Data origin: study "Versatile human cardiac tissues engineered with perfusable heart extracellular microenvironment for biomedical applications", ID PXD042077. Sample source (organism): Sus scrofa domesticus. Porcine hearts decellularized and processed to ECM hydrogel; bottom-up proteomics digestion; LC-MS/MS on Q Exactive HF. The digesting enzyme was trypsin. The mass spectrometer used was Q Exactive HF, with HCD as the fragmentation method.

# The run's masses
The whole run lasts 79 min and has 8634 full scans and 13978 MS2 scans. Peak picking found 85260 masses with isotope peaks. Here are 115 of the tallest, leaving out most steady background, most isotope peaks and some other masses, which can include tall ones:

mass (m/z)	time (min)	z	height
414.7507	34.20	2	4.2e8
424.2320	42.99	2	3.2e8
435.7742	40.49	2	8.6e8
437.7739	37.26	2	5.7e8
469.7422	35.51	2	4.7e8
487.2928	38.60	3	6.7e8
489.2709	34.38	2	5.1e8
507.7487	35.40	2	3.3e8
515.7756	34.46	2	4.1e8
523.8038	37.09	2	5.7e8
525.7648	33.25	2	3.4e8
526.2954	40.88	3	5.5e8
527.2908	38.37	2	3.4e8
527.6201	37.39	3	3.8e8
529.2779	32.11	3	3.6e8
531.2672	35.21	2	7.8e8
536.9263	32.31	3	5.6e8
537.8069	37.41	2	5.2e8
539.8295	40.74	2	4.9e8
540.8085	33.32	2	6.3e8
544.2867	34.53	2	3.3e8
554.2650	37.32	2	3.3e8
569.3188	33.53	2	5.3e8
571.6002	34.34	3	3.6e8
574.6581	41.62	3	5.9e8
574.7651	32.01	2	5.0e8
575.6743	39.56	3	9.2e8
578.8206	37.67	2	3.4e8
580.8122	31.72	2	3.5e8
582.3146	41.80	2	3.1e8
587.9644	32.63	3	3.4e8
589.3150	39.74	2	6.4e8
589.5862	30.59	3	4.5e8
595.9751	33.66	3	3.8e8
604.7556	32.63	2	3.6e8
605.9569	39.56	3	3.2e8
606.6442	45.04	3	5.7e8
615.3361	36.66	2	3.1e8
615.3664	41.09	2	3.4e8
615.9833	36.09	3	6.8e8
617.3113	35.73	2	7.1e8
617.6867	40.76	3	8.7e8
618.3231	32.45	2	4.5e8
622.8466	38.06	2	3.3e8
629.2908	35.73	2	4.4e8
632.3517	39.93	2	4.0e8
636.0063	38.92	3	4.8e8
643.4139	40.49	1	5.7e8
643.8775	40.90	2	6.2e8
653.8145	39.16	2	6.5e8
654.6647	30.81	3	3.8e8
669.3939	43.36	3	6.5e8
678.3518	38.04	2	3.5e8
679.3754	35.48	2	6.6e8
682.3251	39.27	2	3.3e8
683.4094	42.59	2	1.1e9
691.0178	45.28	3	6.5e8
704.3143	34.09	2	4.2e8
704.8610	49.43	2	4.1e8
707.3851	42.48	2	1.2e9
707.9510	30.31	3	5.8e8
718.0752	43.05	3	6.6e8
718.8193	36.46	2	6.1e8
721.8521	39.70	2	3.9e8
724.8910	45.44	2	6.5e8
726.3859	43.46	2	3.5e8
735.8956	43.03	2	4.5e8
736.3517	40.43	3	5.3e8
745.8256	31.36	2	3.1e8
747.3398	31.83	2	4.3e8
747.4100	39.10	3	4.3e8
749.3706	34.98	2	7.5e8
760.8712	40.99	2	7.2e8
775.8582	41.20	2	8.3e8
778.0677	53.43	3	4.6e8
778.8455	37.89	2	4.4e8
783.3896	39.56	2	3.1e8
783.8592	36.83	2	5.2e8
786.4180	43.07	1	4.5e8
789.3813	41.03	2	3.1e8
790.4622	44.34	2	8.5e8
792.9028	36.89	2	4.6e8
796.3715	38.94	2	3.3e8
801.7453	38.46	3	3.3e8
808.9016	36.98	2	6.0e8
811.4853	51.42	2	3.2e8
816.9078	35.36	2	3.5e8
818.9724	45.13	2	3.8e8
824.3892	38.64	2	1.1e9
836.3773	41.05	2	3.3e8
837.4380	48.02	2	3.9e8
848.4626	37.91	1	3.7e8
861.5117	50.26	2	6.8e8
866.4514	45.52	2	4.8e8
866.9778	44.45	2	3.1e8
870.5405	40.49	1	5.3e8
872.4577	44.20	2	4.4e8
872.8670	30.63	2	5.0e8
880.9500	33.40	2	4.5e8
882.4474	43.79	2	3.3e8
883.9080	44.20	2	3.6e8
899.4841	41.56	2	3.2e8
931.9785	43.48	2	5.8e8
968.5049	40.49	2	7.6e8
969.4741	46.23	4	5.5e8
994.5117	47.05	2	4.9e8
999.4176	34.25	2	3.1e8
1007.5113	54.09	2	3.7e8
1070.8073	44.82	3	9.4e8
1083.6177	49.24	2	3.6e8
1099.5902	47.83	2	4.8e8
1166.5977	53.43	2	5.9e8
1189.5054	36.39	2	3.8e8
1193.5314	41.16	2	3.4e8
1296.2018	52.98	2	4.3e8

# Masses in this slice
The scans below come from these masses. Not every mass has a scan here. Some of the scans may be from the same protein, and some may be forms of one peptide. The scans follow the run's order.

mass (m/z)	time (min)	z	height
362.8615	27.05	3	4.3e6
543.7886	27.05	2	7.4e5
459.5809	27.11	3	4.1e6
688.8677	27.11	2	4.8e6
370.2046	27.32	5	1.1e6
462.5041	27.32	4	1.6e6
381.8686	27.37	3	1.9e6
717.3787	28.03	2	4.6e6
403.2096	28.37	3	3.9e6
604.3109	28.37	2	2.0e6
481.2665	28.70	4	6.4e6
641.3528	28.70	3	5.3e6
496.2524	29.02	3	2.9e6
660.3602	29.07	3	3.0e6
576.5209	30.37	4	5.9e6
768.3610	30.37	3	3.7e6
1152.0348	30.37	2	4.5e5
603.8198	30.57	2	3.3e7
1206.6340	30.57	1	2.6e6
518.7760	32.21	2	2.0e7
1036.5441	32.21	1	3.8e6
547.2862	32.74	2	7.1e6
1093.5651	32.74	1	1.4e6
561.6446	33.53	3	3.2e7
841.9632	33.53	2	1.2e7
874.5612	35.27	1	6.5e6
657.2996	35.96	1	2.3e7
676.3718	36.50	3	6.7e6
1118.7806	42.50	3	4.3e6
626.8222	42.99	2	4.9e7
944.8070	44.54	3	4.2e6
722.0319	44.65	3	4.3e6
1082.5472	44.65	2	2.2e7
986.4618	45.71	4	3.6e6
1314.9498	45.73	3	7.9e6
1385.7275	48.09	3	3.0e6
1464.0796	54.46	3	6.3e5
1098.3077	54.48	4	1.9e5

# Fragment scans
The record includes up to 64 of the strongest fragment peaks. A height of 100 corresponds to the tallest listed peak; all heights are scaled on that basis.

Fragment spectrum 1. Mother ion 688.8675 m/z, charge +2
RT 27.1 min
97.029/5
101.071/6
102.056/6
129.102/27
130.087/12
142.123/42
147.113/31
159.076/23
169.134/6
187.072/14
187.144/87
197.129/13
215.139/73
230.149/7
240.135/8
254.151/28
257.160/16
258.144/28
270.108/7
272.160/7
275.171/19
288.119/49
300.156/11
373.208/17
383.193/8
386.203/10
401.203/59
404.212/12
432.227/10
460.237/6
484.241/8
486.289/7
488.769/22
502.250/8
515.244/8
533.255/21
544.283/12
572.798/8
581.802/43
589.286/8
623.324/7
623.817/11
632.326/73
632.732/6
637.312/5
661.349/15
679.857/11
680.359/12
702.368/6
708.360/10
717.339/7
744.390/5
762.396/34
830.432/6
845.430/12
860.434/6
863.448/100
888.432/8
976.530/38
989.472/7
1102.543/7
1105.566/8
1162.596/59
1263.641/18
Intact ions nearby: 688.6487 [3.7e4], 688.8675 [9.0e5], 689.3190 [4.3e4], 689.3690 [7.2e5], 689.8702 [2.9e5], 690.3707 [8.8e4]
Putative peptide: ITGEITTKEEQK, 99%
Fragment annotation: 863.448: y7; 187.144: a2; 215.139: b2; 632.326: y11^2; 401.203: b4; 1162.596: y10; 288.119: int. TGE; 581.802: y10^2; 976.530: y8; 762.396: y6; 147.113: y1; 254.151: b3-H2O; 258.144: y2-NH3; 129.102: y1-H2O; 159.076: int. TG; 488.769: y8^2; 533.255: y4; 275.171: y2; 1263.641: y11; 373.208: a4; 257.160: y2-H2O; 661.349: y5; 187.072: int. GE; 197.129: b2-H2O; 130.087: y1-NH3; 404.212: y3; 845.430: y7-H2O; 544.283: y9-H2O^2; 680.359: parent-NH3^2; 300.156: int. GEI; 623.817: y11-NH3^2; 679.857: parent-H2O^2; 432.227: y7^2; 386.203: y3-H2O; 1105.566: y9; 383.193: b4-H2O; 515.244: y4-H2O; 572.798: y10-H2O^2; 623.324: y11-H2O^2; 270.108: int. TGE-H2O; 272.160: b3; 230.149: int. TK; 102.056: imm(E); 101.071: imm(Q); 460.237: int. TTKE; 744.390: y6-H2O

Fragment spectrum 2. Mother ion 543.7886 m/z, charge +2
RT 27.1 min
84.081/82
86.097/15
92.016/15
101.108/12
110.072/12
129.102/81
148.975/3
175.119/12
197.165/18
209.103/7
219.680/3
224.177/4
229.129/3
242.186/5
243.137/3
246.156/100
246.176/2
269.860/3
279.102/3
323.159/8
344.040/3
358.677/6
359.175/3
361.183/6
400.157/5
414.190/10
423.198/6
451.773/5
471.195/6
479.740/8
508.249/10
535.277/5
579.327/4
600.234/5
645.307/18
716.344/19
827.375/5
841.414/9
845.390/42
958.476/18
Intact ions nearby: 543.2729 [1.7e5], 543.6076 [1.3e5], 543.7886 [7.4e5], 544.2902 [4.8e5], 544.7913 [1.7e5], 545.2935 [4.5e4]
Putative peptide: KIEAHFDAR, 99%
Fragment annotation: 246.156: y2; 84.081: imm(K-NH3); 845.390: y7; 716.344: y6; 645.307: y5; 958.476: y8; 86.097: imm(L/I); 175.119: y1; 101.108: a1; 110.072: imm(H); 414.190: y7-H2O^2; 508.249: y4; 841.414: b7; 479.740: y8^2; 323.159: y5^2; 209.103: int. AH; 358.677: y6^2; 471.195: int. AHFD; 423.198: y7^2; 361.183: y3; 242.186: b2; 827.375: y7-H2O; 535.277: parent-NH3^2; 579.327: b5; 224.177: b2-H2O; 229.129: y2-NH3

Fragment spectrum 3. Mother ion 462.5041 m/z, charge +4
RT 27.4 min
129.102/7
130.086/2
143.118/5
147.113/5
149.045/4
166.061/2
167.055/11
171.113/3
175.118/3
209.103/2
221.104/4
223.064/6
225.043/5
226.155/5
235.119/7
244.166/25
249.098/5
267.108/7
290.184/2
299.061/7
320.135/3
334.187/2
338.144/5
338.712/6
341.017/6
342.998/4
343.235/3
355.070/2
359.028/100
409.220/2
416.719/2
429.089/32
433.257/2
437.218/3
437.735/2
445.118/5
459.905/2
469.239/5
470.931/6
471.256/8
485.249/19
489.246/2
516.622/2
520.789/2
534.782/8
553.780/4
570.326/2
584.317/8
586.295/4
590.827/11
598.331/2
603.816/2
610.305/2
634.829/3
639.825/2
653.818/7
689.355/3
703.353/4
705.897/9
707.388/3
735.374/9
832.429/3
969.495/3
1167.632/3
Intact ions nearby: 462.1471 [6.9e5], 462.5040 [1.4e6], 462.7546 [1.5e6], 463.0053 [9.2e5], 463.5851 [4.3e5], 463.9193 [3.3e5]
Putative peptide: VAEHPPRPASEPHVVPK, 99%
Fragment annotation: 244.166: y2; 705.897: y13^2; 129.102: y1-H2O; 470.931: y13^3; 338.712: y6^2; 226.155: y2-H2O; 469.239: b13^3; 143.118: a2; 338.144: int. AEH; 147.113: y1; 703.353: b13^2; 586.295: b11^2; 437.218: b4; 171.113: b2; 320.135: int. AEH-H2O; 343.235: y3; 634.829: b12^2; 516.622: y14^3; 334.187: int. PHV; 130.086: y1-NH3; 409.220: a4; 290.184: y5^2; 433.257: int. PHVV; 437.735: y16^4

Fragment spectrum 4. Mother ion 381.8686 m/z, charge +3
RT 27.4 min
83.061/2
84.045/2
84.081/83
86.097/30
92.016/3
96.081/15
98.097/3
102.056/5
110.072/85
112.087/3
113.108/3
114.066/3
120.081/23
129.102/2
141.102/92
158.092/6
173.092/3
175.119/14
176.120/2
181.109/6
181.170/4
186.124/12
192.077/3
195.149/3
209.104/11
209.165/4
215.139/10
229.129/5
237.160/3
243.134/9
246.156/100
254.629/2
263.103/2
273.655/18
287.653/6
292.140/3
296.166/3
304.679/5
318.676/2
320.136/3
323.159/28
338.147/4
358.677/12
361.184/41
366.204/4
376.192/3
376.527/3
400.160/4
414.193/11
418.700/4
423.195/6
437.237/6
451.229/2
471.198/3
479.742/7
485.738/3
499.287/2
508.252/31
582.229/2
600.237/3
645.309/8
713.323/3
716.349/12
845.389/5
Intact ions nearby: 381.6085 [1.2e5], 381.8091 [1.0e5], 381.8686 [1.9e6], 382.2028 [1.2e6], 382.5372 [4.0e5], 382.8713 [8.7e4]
Against scan 2, this peptide measures about 57.02 Da heavier. The peaks in common include that scan's y4, y5, y5^2, y6, y6^2, y7, y7^2 and y8^2.
Putative peptide: [+57.0215]-KIEAHFDAR, 70%; or K[+57.0215]IEAHFDAR, 15%
Fragment annotation (top candidate): 246.156: y2; 141.102: b2-H2O^2; 110.072: imm(H); 84.081: imm(K-NH3); 361.184: y3; 508.252: y4; 86.097: imm(L/I); 323.159: y5^2; 120.081: imm(F); 175.119: y1; 358.677: y6^2; 716.349: y6; 186.124: b1; 414.193: y7-H2O^2; 209.104: int. AH; 215.139: int. IE-CO; 243.134: int. IE; 645.309: y5; 479.742: y8^2; 423.195: y7^2; 158.092: y1-NH3; 181.109: int. AH-CO; 229.129: y2-NH3; 845.389: y7; 102.056: imm(E); 400.160: int. HFD; 338.147: int. EAH; 320.136: int. EAH-H2O; 112.087: imm(R-NH3); 471.198: int. AHFD; 376.527: parent-NH3^3 isotope; 376.192: parent-NH3^3; 451.229: int. IEAH; 318.676: b5^2; 84.045: imm(E-H2O); 254.629: y4^2; 499.287: b4; 263.103: int. FD

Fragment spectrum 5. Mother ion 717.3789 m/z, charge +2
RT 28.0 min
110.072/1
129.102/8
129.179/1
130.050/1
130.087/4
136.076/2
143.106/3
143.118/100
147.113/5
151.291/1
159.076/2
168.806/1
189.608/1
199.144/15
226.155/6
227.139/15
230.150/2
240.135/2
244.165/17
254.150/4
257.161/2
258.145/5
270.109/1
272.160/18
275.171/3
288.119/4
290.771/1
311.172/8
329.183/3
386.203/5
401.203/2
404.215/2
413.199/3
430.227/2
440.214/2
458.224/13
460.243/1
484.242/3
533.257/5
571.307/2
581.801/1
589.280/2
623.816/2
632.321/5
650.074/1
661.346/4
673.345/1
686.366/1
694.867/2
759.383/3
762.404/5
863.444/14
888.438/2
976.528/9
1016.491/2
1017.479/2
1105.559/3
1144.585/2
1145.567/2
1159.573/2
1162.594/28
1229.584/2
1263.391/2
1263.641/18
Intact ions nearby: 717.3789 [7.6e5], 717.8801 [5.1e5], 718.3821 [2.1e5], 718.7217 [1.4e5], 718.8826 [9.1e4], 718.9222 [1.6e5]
Relative to scan 1, the neutral mass is about 57.02 Da heavier. Shared peaks include that scan's y6, y7, y8, y9, y10, y10^2, y11 and y11^2. Moved by the same mass: scan 1's b2 to 272.160, b3 to 329.183, b4 to 458.224.
Putative peptide: [+57.0215]-ITGEITTKEEQK, 70%
Fragment annotation: 143.118: a1; 1162.594: y10; 1263.641: y11; 272.160: b2; 244.165: a2; 863.444: y7; 458.224: b4; 976.528: y8; 129.102: y1-H2O; 311.172: b3-H2O; 533.257: y4; 762.404: y6; 258.145: y2-NH3; 632.321: y11^2; 147.113: y1; 386.203: y3-H2O; 661.346: y5; 254.150: b2-H2O; 288.119: int. TGE; 130.087: y1-NH3; 275.171: y2; 329.183: b3; 1105.559: y9; 1159.573: b10; 623.816: y11-NH3^2; 230.150: int. TK; 1145.567: y10-NH3; 404.215: y3; 430.227: a4; 571.307: b5; 401.203: int. TGEI; 257.161: y2-H2O; 1144.585: y10-H2O; 159.076: int. TG; 440.214: b4-H2O; 270.109: int. TGE-H2O; 581.801: y10^2; 460.243: int. TTKE

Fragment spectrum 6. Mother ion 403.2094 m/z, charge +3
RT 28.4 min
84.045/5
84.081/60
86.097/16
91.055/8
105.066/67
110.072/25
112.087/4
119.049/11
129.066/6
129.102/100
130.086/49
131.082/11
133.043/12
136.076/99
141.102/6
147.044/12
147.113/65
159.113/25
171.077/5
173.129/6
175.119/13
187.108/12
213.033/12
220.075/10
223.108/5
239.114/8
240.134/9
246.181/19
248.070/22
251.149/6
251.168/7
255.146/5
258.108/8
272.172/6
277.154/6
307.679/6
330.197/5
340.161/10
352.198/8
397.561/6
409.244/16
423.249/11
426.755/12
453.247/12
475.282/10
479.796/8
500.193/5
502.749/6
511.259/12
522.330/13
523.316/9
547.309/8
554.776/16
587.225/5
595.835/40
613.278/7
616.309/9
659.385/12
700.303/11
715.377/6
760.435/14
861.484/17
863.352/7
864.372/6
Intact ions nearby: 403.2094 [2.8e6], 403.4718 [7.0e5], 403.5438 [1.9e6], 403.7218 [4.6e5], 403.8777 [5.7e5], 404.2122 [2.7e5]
Putative peptide: VSC[+57.0215]TTHLYVK, 99%
Fragment annotation: 129.102: y1-H2O; 136.076: imm(Y); 147.113: y1; 84.081: imm(K-NH3); 130.086: y1-NH3; 159.113: a2; 110.072: imm(H); 248.070: int. SC[+57.0215]; 246.181: y2; 861.484: y7; 86.097: imm(L/I); 409.244: y3; 554.776: y9^2; 760.435: y6; 522.330: y4; 453.247: int. TTHL; 133.043: imm(C(cam)); 659.385: y5; 511.259: y8^2; 187.108: b2; 220.075: int. SC[+57.0215]-CO; 340.161: int. TTH; 239.114: int. TH; 352.198: int. THL; 277.154: int. LY; 251.149: int. HL; 502.749: y8-NH3^2; 330.197: y5^2; 500.193: int. C[+57.0215]TTH

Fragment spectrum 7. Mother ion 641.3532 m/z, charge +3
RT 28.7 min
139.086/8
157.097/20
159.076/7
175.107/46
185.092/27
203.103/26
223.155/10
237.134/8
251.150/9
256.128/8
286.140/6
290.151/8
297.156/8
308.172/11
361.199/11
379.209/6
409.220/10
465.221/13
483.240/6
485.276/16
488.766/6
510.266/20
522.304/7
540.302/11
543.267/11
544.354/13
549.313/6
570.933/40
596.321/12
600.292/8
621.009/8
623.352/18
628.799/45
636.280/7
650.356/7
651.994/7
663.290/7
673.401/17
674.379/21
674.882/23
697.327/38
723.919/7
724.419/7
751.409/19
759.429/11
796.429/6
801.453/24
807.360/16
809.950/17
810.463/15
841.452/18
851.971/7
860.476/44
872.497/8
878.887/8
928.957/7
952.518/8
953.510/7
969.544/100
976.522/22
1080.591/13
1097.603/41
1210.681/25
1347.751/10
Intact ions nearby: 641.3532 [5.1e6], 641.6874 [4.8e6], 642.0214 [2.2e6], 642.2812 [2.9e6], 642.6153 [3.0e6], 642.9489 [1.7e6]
Putative peptide: TTTTAVHIQPAQEQIRK, 99%
Fragment annotation: 969.544: y8; 175.107: a2; 860.476: y15^2; 1097.603: y9; 185.092: b2-H2O; 203.103: b2; 1210.681: y10; 801.453: y6; 674.882: y11^2 isotope; 674.379: y11^2; 673.401: y5; 809.950: y14^2; 485.276: y8^2; 544.354: y4; 1080.591: y9-NH3; 540.302: y9-H2O^2; 308.172: int. AVH; 759.429: y13^2; 223.155: int. HI-CO; 409.220: int. TAVH; 1347.751: y11; 251.150: int. HI; 872.497: y7; 237.134: int. VH; 952.518: y8-NH3; 297.156: int. QPA; 953.510: b9; 724.419: y12^2 isotope; 723.919: y12^2; 851.971: y15-NH3^2; 286.140: b3-H2O; 379.209: int. HIQ; 549.313: y9^2

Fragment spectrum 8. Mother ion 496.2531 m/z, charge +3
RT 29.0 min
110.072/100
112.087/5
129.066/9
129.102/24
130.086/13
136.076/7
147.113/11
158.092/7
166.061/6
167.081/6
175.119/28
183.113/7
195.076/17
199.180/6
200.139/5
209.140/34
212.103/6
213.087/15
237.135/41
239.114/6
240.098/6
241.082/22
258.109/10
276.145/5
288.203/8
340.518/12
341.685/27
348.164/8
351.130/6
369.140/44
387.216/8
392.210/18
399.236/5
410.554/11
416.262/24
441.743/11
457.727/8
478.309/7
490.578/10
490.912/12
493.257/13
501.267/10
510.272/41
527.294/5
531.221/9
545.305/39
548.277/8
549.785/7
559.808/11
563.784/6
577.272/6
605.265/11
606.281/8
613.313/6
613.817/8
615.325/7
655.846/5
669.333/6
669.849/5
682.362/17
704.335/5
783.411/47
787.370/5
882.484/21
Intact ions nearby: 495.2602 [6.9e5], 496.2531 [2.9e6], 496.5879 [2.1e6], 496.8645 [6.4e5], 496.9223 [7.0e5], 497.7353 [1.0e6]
Putative peptide: [-17.0265]-QEQVHVTHEQIR, 99%
Fragment annotation: 110.072: imm(H); 783.411: y6; 369.140: b3; 237.135: int. VH; 510.272: y8^2; 545.305: y4; 209.140: int. VH-CO; 175.119: y1; 341.685: y5^2; 416.262: y3; 241.082: b2; 882.484: y7; 392.210: y6^2; 682.362: y5; 213.087: a2; 490.912: parent-NH3^3 isotope; 605.265: b5; 559.808: y9^2; 441.743: y7^2; 501.267: y8-H2O^2; 258.109: int. EQ; 490.578: parent-NH3^3; 288.203: y2; 158.092: y1-NH3; 615.325: y10-NH3^2; 239.114: int. TH; 577.272: a5; 240.098: int. EQ-H2O; 351.130: b3-H2O; 112.087: imm(R-NH3); 787.370: b7-H2O; 527.294: y4-H2O; 704.335: b6; 399.236: y3-NH3

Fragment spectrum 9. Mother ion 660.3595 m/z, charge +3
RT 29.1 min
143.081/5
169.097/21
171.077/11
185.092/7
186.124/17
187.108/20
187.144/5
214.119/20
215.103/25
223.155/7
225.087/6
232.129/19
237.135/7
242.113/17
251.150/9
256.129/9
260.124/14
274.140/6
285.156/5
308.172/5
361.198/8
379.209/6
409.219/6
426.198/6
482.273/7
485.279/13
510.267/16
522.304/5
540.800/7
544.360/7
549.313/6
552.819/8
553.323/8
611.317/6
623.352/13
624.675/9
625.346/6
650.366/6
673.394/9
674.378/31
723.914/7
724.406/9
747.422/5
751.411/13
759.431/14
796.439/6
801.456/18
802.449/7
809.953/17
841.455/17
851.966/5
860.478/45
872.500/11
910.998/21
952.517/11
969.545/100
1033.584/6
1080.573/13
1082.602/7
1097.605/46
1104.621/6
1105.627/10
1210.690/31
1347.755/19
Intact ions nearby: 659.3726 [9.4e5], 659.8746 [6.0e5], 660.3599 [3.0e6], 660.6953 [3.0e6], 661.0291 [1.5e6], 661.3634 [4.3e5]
Putative peptide: no reliable match

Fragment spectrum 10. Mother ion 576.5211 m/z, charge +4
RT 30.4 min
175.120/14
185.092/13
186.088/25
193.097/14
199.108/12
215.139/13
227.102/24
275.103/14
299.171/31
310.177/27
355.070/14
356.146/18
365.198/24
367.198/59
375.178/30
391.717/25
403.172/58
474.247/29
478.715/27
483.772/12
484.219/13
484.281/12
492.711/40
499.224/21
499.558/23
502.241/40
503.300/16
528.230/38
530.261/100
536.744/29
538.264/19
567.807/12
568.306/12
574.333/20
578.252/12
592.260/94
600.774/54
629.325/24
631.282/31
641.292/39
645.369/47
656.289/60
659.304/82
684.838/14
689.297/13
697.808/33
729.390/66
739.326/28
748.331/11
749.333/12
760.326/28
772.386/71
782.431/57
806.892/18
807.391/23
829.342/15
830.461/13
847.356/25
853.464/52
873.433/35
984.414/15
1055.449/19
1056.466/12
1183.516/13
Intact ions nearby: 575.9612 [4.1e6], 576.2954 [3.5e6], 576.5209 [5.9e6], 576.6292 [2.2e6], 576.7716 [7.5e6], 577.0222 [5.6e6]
Putative peptide: EPGHVEESHAQQTTLEYGYK, 90%
Fragment annotation: 530.261: y4; 592.260: b11-H2O^2; 659.304: y5; 772.386: y6; 656.289: b12-H2O^2; 367.198: y3; 403.172: b4-H2O; 492.711: b9-H2O^2; 502.241: b5-H2O; 641.292: y5-H2O; 528.230: b10-H2O^2; 873.433: y7; 631.282: b6-H2O; 760.326: b7-H2O; 310.177: y2; 847.356: b8-H2O; 227.102: b2; 1055.449: b10-H2O; 984.414: b9-H2O; 215.139: int. TL; 1183.516: b11-H2O; 199.108: a2
Another precursor seems to contribute: NALAHALQSAR (2+, m/z 576.32): 175.120: y1; 186.088: b2; 299.171: b3; 574.333: y5; 645.369: y6; 782.431: y7; 853.464: y8

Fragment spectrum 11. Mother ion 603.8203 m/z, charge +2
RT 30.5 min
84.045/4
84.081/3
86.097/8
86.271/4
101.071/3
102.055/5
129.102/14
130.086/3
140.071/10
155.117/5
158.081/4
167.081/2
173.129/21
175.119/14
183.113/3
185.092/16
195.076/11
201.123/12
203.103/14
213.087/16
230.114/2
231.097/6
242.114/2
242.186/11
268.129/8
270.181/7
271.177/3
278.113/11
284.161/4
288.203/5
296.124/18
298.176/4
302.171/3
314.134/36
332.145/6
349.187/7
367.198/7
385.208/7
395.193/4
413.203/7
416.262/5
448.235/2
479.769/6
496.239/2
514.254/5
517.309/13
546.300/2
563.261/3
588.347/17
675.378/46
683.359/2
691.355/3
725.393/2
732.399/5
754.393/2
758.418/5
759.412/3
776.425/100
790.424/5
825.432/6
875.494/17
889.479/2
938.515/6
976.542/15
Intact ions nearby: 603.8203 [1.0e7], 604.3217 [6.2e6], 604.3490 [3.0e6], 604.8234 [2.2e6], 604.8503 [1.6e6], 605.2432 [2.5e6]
Putative peptide: ETTVTSATQIR, 99%
Fragment annotation: 776.425: y7; 675.378: y6; 314.134: b3-H2O; 173.129: int. TV-CO; 875.494: y8; 588.347: y5; 213.087: b2-H2O; 976.542: y9; 175.119: y1; 203.103: a2; 517.309: y4; 201.123: int. TV; 86.097: imm(L/I); 413.203: b4-H2O; 332.145: b3; 479.769: y9-H2O^2; 231.097: b2; 288.203: y2; 514.254: b5-H2O; 102.055: a1; 416.262: y3; 758.418: y7-H2O; 284.161: int. TTV-H2O; 84.045: imm(E-H2O); 302.171: int. TTV; 183.113: int. TV-H2O; 101.071: imm(Q); 271.177: y2-NH3; 230.114: int. TQ

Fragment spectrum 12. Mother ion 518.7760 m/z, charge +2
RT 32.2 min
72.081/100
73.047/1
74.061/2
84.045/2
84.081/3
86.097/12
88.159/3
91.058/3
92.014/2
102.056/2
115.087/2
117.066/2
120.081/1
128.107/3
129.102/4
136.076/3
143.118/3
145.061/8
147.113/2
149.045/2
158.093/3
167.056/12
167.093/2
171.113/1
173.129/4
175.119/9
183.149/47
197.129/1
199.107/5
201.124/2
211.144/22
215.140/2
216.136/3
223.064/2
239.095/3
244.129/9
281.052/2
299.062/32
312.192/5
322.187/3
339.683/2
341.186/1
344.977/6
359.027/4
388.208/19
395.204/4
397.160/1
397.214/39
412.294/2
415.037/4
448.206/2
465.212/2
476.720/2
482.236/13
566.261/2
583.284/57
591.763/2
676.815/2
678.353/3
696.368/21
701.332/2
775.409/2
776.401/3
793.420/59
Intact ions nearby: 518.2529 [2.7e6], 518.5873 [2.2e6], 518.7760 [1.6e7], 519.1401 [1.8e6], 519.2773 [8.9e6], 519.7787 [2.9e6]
Putative peptide: SGVPLTSGYR, 99%
Fragment annotation: 72.081: imm(V); 793.420: y7; 583.284: y5; 183.149: int. PL-CO; 397.214: y7^2; 211.144: int. PL; 696.368: y6; 388.208: y7-H2O^2; 482.236: y4; 86.097: imm(L/I); 244.129: b3; 175.119: y1; 145.061: b2; 312.192: int. PLT; 395.204: y3; 678.353: y6-H2O; 776.401: y7-NH3; 216.136: a3; 136.076: imm(Y); 158.093: y1-NH3; 339.683: y6-H2O^2; 117.066: a2; 566.261: y5-NH3; 775.409: y7-H2O; 74.061: imm(T); 465.212: y4-NH3; 215.140: int. LT; 341.186: b4; 197.129: int. VP

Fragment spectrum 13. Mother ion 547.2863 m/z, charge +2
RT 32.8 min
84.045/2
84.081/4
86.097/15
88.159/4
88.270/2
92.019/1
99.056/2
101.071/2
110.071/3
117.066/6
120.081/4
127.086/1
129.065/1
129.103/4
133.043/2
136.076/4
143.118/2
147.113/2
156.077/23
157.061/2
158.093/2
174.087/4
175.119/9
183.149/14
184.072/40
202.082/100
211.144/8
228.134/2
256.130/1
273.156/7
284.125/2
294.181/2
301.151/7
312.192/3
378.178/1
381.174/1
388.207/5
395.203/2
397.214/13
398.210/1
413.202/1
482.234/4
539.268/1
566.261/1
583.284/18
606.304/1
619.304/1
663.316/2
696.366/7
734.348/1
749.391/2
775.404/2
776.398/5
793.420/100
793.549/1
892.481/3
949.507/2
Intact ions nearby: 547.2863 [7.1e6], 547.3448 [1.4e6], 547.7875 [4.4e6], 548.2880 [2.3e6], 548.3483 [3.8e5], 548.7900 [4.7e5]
Relative to scan 12, the neutral mass is about 57.02 Da heavier. Shared peaks include scan 12's y1, y3, y4, y5, y6, y7 and y7^2. Shifted by that mass: that scan's b2 to 202.082, b3 to 301.151.
Putative peptide: [+57.0215]-SGVPLTSGYR, 90%
Fragment annotation: 202.082: b2; 793.420: y7; 184.072: b2-H2O; 583.284: y5; 86.097: imm(L/I); 183.149: int. PL-CO; 397.214: y7^2; 175.119: y1; 211.144: int. PL; 273.156: a3; 301.151: b3; 696.366: y6; 117.066: a1; 388.207: y7-H2O^2; 776.398: y7-NH3; 482.234: y4; 136.076: imm(Y); 174.087: a2; 312.192: int. PLT; 892.481: y8; 395.203: y3; 775.404: y7-H2O; 294.181: int. PLT-H2O; 949.507: y9; 158.093: y1-NH3; 378.178: y3-NH3; 566.261: y5-NH3

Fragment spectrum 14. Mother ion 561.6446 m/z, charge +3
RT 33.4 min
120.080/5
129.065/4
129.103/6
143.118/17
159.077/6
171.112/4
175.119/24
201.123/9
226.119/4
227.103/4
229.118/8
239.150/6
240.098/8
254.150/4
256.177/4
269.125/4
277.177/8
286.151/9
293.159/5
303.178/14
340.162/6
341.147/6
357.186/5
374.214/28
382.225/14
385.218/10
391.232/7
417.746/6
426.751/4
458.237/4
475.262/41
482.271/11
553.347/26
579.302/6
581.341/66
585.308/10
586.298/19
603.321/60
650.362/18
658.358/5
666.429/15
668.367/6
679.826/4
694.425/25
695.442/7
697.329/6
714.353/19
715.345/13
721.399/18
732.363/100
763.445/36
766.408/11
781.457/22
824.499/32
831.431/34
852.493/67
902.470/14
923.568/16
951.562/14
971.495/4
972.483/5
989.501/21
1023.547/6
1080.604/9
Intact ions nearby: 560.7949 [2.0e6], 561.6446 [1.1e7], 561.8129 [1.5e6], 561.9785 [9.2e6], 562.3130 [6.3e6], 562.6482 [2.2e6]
Putative peptide: VREPVISAVEQTAQR, 99%
Fragment annotation: 732.363: y6; 852.493: b8; 581.341: b5; 603.321: y5; 475.262: y4; 763.445: b7-H2O; 831.431: y7; 824.499: a8; 374.214: y3; 553.347: a5; 694.425: b6; 175.119: y1; 781.457: b7; 989.501: y9; 714.353: y6-H2O; 586.298: y5-NH3; 143.118: int. AV-CO; 923.568: a9; 666.429: a6; 382.225: b7-H2O^2; 902.470: y8; 951.562: b9; 303.178: y2; 482.271: b4; 585.308: y5-H2O; 385.218: b3; 286.151: y2-NH3; 201.123: int. IS; 1080.604: b10; 229.118: int. VE; 391.232: b7^2; 417.746: b8-H2O^2; 159.077: int. SA; 239.150: b2-NH3; 293.159: y5-H2O^2; 120.080: b2-NH3^2; 972.483: y9-NH3; 357.186: y3-NH3; 971.495: y9-H2O; 458.237: y4-NH3; 256.177: b2; 171.112: int. AV; 227.103: int. EP; 426.751: b8^2

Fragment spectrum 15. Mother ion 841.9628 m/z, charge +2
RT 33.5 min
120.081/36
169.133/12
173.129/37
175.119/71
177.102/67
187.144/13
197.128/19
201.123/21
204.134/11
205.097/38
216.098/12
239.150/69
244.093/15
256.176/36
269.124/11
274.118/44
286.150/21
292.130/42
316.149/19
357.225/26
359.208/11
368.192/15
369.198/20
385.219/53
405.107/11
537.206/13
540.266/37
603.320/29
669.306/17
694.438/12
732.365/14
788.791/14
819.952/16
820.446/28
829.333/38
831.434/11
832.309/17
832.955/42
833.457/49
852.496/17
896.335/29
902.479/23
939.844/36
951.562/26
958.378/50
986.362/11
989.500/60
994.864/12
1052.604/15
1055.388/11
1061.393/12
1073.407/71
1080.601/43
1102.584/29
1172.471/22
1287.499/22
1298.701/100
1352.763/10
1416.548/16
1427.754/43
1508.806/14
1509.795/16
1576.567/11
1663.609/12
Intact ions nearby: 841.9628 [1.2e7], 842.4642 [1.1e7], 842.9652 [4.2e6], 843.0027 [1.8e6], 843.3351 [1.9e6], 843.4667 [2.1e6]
The same neutral mass as scan 14, at another charge and at about the same time. Recurring here: that scan's b9, b10, y1, y5, y6, y7, y8 and y9.
Putative peptide: VREPVISAVEQTAQR, 99%
Fragment annotation: 1298.701: y12; 175.119: y1; 239.150: b2-NH3; 989.500: y9; 385.219: b3; 833.457: parent-NH3^2; 1080.601: b10; 1427.754: y13; 832.955: parent-H2O^2; 173.129: int. IS-CO; 256.176: b2; 603.320: y5; 1102.584: y10; 951.562: b9; 357.225: a3; 902.479: y8; 286.150: y2-NH3; 201.123: int. IS; 197.128: int. PV; 852.496: b8; 368.192: b3-NH3; 1052.604: a10; 1508.806: b14; 732.365: y6; 169.133: int. PV-CO; 831.434: y7

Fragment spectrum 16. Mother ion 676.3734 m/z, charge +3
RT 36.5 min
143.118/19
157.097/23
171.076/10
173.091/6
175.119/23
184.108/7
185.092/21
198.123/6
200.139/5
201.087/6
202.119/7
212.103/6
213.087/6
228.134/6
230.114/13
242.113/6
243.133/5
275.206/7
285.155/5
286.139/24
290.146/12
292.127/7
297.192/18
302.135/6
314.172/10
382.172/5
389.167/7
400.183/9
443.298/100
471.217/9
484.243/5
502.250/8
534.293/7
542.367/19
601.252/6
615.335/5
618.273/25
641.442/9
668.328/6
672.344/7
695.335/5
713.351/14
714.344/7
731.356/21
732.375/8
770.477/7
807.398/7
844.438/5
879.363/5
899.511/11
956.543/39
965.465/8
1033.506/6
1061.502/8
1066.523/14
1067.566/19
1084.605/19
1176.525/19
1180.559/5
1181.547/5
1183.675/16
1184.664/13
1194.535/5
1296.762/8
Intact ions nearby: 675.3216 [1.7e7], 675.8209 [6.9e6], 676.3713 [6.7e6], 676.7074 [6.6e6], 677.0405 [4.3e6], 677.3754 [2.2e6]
Putative peptide: [+57.0215]-ATSTAELLVQGEEVVPAKK, 70%
Fragment annotation: 443.298: y4; 956.543: y9; 618.273: b6; 731.356: b7; 1084.605: y10; 542.367: y5; 1067.566: y10-NH3; 297.192: int. PAK; 1183.675: y11; 713.351: b7-H2O; 230.114: b2; 899.511: y8; 314.172: int. AEL; 471.217: b5-H2O; 400.183: b4-H2O; 641.442: y6; 1296.762: y12; 389.167: int. STAE; 770.477: y7; 275.206: y2; 534.293: y10-NH3^2; 202.119: a2; 212.103: b2-H2O; 228.134: int. VQ; 201.087: int. AE; 302.135: int. TAE; 173.091: int. TA; 844.438: b8; 243.133: int. EL; 285.155: int. VQG; 200.139: int. AK

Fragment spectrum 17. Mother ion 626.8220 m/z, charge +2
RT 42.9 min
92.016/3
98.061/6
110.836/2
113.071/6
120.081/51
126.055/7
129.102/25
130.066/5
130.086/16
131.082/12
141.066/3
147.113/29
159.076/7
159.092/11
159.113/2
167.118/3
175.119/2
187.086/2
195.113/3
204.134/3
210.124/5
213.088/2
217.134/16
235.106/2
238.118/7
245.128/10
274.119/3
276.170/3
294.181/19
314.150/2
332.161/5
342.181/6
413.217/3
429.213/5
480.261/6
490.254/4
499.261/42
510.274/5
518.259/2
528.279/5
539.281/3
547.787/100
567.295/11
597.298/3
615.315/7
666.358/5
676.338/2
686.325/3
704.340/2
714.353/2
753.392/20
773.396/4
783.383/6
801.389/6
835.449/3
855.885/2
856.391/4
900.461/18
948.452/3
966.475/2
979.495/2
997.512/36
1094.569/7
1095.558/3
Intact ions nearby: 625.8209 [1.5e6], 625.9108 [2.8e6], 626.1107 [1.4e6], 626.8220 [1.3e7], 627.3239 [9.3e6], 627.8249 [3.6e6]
Putative peptide: GTPPFSVSWFK, 99%
Fragment annotation: 547.787: y9^2; 120.081: imm(F); 499.261: y8^2; 997.512: y8; 147.113: y1; 129.102: y1-H2O; 753.392: y6; 294.181: y2; 900.461: y7; 130.086: y1-NH3; 217.134: int. PF-CO; 131.082: a2; 159.092: imm(W); 567.295: y4; 245.128: int. PF; 159.076: b2; 615.315: int. PPFSVS; 238.118: b3-H2O; 1094.569: y9; 342.181: int. PPF; 480.261: y3; 429.213: int. PPFS; 332.161: int. PFS; 528.279: int. PPFSV; 666.358: y5; 490.254: y8-H2O^2; 195.113: int. PP; 274.119: int. SW; 167.118: int. PP-CO; 276.170: y2-H2O; 141.066: b2-H2O; 314.150: int. PFS-H2O; 518.259: int. PFSVS; 235.106: int. FS; 704.340: int. PFSVSW

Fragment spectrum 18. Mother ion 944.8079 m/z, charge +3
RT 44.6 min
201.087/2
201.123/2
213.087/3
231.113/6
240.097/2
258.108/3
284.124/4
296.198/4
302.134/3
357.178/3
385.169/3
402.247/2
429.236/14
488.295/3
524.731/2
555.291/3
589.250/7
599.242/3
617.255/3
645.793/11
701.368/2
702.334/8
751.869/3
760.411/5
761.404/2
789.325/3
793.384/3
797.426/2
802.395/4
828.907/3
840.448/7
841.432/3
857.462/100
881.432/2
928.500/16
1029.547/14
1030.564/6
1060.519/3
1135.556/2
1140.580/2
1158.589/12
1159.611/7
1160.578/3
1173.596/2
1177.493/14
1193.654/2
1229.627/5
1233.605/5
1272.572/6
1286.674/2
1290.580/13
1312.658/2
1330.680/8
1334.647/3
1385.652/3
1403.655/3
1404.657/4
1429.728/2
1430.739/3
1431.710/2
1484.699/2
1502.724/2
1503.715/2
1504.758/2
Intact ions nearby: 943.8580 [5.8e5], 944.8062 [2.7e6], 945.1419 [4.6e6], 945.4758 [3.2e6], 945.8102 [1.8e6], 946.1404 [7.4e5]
Putative peptide: ATN[+0.9840]GSGQATSTAELLVTAETAPPNFVQR, 75%; or ATNGSGQ[+0.9840]ATSTAELLVTAETAPPNFVQR, 10%
Fragment annotation (top candidate): 857.462: y7; 928.500: y8; 1177.493: b13; 1029.547: y9; 429.236: y7^2; 1290.580: b14; 1158.589: y10; 1330.680: y12; 840.448: y7-NH3; 1272.572: b14-H2O; 760.411: y6; 1229.627: y11; 1404.657: b15 isotope; 284.124: int. TAE-H2O; 302.134: int. TAE; 1403.655: b15; 789.325: b9; 1385.652: b15-H2O; 555.291: int. PPNFV; 599.242: b7-H2O; 617.255: b7; 1430.739: y13 isotope; 201.087: int. AE; 1140.580: y10-H2O; 1503.715: b16 isotope; 402.247: y3; 1429.728: y13; 1502.724: b16; 201.123: int. VT; 1312.658: y12-H2O

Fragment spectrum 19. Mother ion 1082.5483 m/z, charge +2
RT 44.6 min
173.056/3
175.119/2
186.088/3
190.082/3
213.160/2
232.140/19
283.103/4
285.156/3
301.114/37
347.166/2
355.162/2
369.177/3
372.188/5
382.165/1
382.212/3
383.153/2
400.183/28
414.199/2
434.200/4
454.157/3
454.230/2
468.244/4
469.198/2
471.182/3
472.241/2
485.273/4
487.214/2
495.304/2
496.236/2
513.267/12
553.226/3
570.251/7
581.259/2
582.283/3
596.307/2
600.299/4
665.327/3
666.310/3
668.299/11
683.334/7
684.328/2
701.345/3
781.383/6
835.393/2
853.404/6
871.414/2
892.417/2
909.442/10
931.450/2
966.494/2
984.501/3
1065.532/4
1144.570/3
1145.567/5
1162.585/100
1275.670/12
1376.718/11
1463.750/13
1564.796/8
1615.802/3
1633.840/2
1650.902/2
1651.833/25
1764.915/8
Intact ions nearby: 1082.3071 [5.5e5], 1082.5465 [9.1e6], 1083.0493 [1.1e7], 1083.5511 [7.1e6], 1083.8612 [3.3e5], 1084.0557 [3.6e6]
Putative peptide: DGQVISTSTLPGVQISFSDGR, 99%
Fragment annotation: 1162.585: y11; 301.114: b3; 400.183: b4; 1651.833: y16; 232.140: y2; 1463.750: y14; 513.267: b5; 1275.670: y12; 668.299: y6; 1376.718: y13; 909.442: y8; 1564.796: y15; 1764.915: y17; 683.334: b7-H2O; 781.383: y7; 372.188: a4; 1145.567: y11-NH3; 1065.532: y10; 283.103: b3-H2O; 434.200: y4; 600.299: b6; 485.273: a5; 701.345: b7; 186.088: int. GQ; 173.056: b2; 582.283: b6-H2O; 1144.570: y11-H2O; 285.156: int. GQV; 984.501: b10-H2O; 871.414: b9-H2O; 892.417: y8-NH3; 383.153: b4-NH3; 175.119: y1; 496.236: b5-NH3; 213.160: int. VI; 347.166: y3

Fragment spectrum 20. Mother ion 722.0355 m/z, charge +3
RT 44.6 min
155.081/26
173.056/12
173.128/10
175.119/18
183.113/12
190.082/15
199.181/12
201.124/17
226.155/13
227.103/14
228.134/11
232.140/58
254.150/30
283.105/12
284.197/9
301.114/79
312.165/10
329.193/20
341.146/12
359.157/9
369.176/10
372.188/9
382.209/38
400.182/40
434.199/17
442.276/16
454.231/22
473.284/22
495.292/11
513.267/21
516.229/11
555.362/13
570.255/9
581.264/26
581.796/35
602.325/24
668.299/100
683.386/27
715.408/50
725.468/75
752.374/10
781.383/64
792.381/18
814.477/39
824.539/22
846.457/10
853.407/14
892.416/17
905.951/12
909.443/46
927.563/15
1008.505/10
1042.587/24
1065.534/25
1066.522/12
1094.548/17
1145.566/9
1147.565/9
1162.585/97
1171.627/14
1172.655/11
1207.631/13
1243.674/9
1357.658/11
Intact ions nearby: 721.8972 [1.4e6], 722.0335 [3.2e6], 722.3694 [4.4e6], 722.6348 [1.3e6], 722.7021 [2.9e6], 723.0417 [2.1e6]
The same neutral mass as scan 19, in a different charge state and at about the same time. The peaks in common include that scan's y1, y2, y4, y6, y7, y8, y10 and y11.
Putative peptide: DGQVISTSTLPGVQISFSDGR, 99%
Fragment annotation: 668.299: y6; 1162.585: y11; 301.114: b3; 781.383: y7; 232.140: y2; 909.443: y8; 400.182: b4; 382.209: int. PGVQ; 581.796: y11^2; 254.150: int. PGV; 581.264: y5; 155.081: int. PG; 1065.534: y10; 513.267: b5; 175.119: y1; 434.199: y4; 892.416: y8-NH3; 173.056: b2; 283.105: b3-H2O; 228.134: int. QV; 495.292: int. PGVQI; 1008.505: y9; 372.188: a4; 1145.566: y11-NH3
Another precursor seems to contribute: LSAEDLVLEGAGLR (2+, m/z 721.90): 201.124: b2; 473.284: y5; 516.229: b5; 602.325: y6; 715.408: y7; 814.477: y8; 927.563: y9; 1042.587: y10; 1171.627: y11

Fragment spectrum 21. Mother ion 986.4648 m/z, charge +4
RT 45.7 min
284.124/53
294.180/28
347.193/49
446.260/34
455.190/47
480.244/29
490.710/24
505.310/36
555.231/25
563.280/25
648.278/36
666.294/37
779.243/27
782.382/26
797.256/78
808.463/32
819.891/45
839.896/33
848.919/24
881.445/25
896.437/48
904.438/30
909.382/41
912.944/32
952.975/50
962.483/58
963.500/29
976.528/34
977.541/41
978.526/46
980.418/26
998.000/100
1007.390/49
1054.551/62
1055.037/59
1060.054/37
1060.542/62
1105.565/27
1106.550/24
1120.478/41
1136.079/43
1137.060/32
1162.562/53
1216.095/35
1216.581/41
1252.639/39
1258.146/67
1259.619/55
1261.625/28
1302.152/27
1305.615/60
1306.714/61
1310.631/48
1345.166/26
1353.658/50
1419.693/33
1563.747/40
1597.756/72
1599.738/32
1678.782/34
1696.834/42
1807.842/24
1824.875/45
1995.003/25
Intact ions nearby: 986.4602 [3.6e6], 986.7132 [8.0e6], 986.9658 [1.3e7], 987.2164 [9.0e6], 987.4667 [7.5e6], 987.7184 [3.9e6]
Putative peptide: FTC[+57.0215]SAVNEAGTVSTSC[+57.0215]YLAVQVSEEFEKETTAVAEK, 99%
Fragment annotation: 998.000: y18^2; 1597.756: y14; 1054.551: y19^2; 962.483: y17^2; 1259.619: y22^2; 1353.658: y24^2; 347.193: y3; 1824.875: y16; 1136.079: y20^2; 1696.834: y15; 1120.478: b11-H2O; 909.382: b8; 1252.639: y11; 666.294: b6; 648.278: b6-H2O; 1216.095: y21^2; 976.528: y9; 446.260: y4; 839.896: y15-H2O^2; 912.944: y16^2; 904.438: y16-NH3^2; 1105.565: y10; 980.418: b9; 1995.003: y18; 848.919: y15^2; 1807.842: y16-NH3
Another precursor seems to contribute: C[+57.0215]PDYTC[+57.0215]PITFSSPADITILLDGSASVGSHNFDTTKR (4+, m/z 986.72): 505.310: y4; 797.256: b6; 881.445: y7; 1162.562: y10; 1261.625: y11; 1419.693: y13; 1563.747: y15; 1678.782: y16

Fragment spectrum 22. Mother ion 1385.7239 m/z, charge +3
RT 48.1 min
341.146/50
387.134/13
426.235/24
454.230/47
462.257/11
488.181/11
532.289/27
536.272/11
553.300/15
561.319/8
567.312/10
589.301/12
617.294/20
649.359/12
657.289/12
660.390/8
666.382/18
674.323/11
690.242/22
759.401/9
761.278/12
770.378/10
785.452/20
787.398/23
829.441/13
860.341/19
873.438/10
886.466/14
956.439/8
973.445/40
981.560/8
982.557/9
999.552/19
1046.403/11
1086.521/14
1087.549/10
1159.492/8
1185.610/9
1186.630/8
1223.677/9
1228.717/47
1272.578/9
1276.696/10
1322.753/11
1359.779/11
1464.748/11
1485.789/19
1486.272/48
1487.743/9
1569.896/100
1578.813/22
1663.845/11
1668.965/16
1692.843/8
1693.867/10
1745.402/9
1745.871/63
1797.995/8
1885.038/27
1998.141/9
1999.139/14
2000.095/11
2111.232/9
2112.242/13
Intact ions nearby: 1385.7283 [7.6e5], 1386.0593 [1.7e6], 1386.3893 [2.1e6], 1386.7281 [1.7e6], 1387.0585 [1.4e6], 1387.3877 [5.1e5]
Putative peptide: VLPENIYGIGEPC[+57.0215]ETSDAVLISEVPLMPTKLEVVDVTK, 90%
Fragment annotation: 1569.896: y14; 341.146: int. PEN; 454.230: int. LPEN; 1228.717: y11; 1885.038: y17; 690.242: int. PC[+57.0215]ETSD; 1578.813: y29^2; 617.294: int. PENIY; 785.452: y14^2; 999.552: b9; 1485.789: y27^2; 666.382: b6; 1668.965: y15; 553.300: b5; 886.466: b8; 1999.139: y18 isotope; 2112.242: y19 isotope; 387.134: int. EPC[+57.0215]; 829.441: b7; 649.359: b6-NH3; 462.257: y4; 1663.845: y31^2; 536.272: b5-NH3; 488.181: int. PC[+57.0215]ET; 1359.779: y12; 1998.141: y18; 982.557: b9-H2O isotope; 2111.232: y19; 1185.610: b11; 1745.402: y32^2; 1797.995: y16; 561.319: y5; 660.390: y6; 981.560: b9-H2O

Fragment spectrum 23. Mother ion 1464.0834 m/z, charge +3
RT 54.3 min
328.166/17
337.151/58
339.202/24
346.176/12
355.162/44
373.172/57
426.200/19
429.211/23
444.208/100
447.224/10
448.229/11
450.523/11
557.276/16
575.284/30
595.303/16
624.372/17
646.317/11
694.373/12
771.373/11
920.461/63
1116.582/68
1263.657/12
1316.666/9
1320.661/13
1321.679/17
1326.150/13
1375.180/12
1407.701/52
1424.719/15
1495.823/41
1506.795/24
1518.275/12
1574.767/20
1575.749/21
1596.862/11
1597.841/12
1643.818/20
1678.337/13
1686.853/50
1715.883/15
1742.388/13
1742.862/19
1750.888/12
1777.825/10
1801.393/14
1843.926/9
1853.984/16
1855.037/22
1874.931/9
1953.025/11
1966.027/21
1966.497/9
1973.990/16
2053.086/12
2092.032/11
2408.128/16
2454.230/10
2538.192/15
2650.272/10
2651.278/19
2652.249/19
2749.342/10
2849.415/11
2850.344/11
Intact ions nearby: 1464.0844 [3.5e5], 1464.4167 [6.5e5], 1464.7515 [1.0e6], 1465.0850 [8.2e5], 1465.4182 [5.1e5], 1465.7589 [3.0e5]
Putative peptide: [+42.0106]-TTQAPTFTQPLQSVVVLEGSTATFEAHVSGFPVPEVSWFR, 90%
Fragment annotation: 444.208: b4; 1116.582: y9; 920.461: y7; 373.172: b3; 1407.701: y12; 1686.853: y31^2; 355.162: b3-H2O; 575.284: int. PTFTQ; 339.202: int. QPL; 1506.795: y13; 1966.027: b18-NH3; 1643.818: y14; 2651.278: y24 isotope; 426.200: b4-H2O; 328.166: int. PTF-H2O; 624.372: int. PLQSVV; 595.303: y4; 1973.990: y36^2; 2408.128: y22; 1853.984: b17; 1424.719: y26^2; 1801.393: y33^2; 1742.388: y32-NH3^2; 1678.337: y31-NH3^2; 1320.661: y11; 1263.657: y10; 1375.180: y25^2; 1750.888: y32^2; 346.176: int. PTF; 694.373: y5; 771.373: b7-H2O; 2092.032: y18; 2749.342: y25; 447.224: int. PTFT; 2650.272: y24; 1316.666: y24-H2O^2; 1874.931: y34^2; 1843.926: y16

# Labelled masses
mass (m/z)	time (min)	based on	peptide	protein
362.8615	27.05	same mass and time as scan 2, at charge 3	KIEAHFDAR	Titin (A0A8D0P1X1)
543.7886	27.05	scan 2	KIEAHFDAR	Titin (A0A8D0P1X1)
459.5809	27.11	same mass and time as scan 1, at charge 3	ITGEITTKEEQK	Titin (A0A8D0P1X1)
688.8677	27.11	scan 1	ITGEITTKEEQK	Titin (A0A8D0P1X1)
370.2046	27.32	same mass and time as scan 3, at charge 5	VAEHPPRPASEPHVVPK	Titin (A0A8D0P1X1)
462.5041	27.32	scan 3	VAEHPPRPASEPHVVPK	Titin (A0A8D0P1X1)
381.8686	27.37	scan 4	[+57.0215]-KIEAHFDAR (site uncertain)	Titin (A0A8D0P1X1)
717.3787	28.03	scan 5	[+57.0215]-ITGEITTKEEQK (uncertain)	Titin (A0A8D0P1X1), if the peptide is right
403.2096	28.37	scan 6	VSC[+57.0215]TTHLYVK	a variant or close relative of Titin (A0A8D0P1X1)
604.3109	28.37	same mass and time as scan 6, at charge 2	VSC[+57.0215]TTHLYVK	a variant or close relative of Titin (A0A8D0P1X1)
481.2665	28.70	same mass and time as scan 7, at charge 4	TTTTAVHIQPAQEQIRK	Titin (A0A8D0P1X1)
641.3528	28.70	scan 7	TTTTAVHIQPAQEQIRK	Titin (A0A8D0P1X1)
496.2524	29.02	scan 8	[-17.0265]-QEQVHVTHEQIR	Titin (A0A8D0P1X1)
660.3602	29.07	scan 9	unassigned	-
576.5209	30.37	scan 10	EPGHVEESHAQQTTLEYGYK	Titin (A0A8D0P1X1)
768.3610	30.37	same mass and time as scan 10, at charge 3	EPGHVEESHAQQTTLEYGYK	Titin (A0A8D0P1X1)
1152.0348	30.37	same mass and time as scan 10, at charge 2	EPGHVEESHAQQTTLEYGYK	Titin (A0A8D0P1X1)
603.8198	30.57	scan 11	ETTVTSATQIR	Titin (A0A8D0P1X1)
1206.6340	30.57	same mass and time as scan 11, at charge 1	ETTVTSATQIR	Titin (A0A8D0P1X1)
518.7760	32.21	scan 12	SGVPLTSGYR	Titin (A0A8D0P1X1)
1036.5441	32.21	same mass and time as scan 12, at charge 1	SGVPLTSGYR	Titin (A0A8D0P1X1)
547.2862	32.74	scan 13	[+57.0215]-SGVPLTSGYR	Titin (A0A8D0P1X1)
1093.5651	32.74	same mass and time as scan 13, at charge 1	[+57.0215]-SGVPLTSGYR	Titin (A0A8D0P1X1)
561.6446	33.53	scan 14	VREPVISAVEQTAQR	Titin (A0A8D0P1X1)
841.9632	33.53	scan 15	VREPVISAVEQTAQR	Titin (A0A8D0P1X1)
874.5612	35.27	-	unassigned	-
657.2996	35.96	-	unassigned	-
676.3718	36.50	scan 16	[+57.0215]-ATSTAELLVQGEEVVPAKK (uncertain)	Titin (A0A8D0P1X1), if the peptide is right
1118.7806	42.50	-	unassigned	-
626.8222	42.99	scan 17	GTPPFSVSWFK	a variant or close relative of Titin (A0A8D0P1X1)
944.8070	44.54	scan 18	ATN[+0.9840]GSGQATSTAELLVTAETAPPNFVQR (uncertain)	Titin (A0A8D0P1X1), if the peptide is right
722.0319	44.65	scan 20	DGQVISTSTLPGVQISFSDGR	Titin (A0A8D0P1X1)
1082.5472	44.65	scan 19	DGQVISTSTLPGVQISFSDGR	Titin (A0A8D0P1X1)
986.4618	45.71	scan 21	FTC[+57.0215]SAVNEAGTVSTSC[+57.0215]YLAVQVSEEFEKETTAVAEK	Titin (A0A8D0P1X1)
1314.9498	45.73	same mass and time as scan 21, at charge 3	FTC[+57.0215]SAVNEAGTVSTSC[+57.0215]YLAVQVSEEFEKETTAVAEK	Titin (A0A8D0P1X1)
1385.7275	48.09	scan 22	VLPENIYGIGEPC[+57.0215]ETSDAVLISEVPLMPTKLEVVDVTK	a variant or close relative of Titin (A0A8D0P1X1)
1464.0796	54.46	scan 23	[+42.0106]-TTQAPTFTQPLQSVVVLEGSTATFEAHVSGFPVPEVSWFR	Titin (A0A8D0P1X1)
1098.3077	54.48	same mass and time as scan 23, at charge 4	[+42.0106]-TTQAPTFTQPLQSVVVLEGSTATFEAHVSGFPVPEVSWFR	Titin (A0A8D0P1X1)

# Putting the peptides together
- Scans 1, 2, 3, 4, 6, 7, 8, 10, 11, 12, 13, 14, 15, 17, 19, 20, 21, 22 and 23: 15 peptides of Titin (A0A8D0P1X1) or of its close relatives. Scans 5, 16 and 18 may belong here too.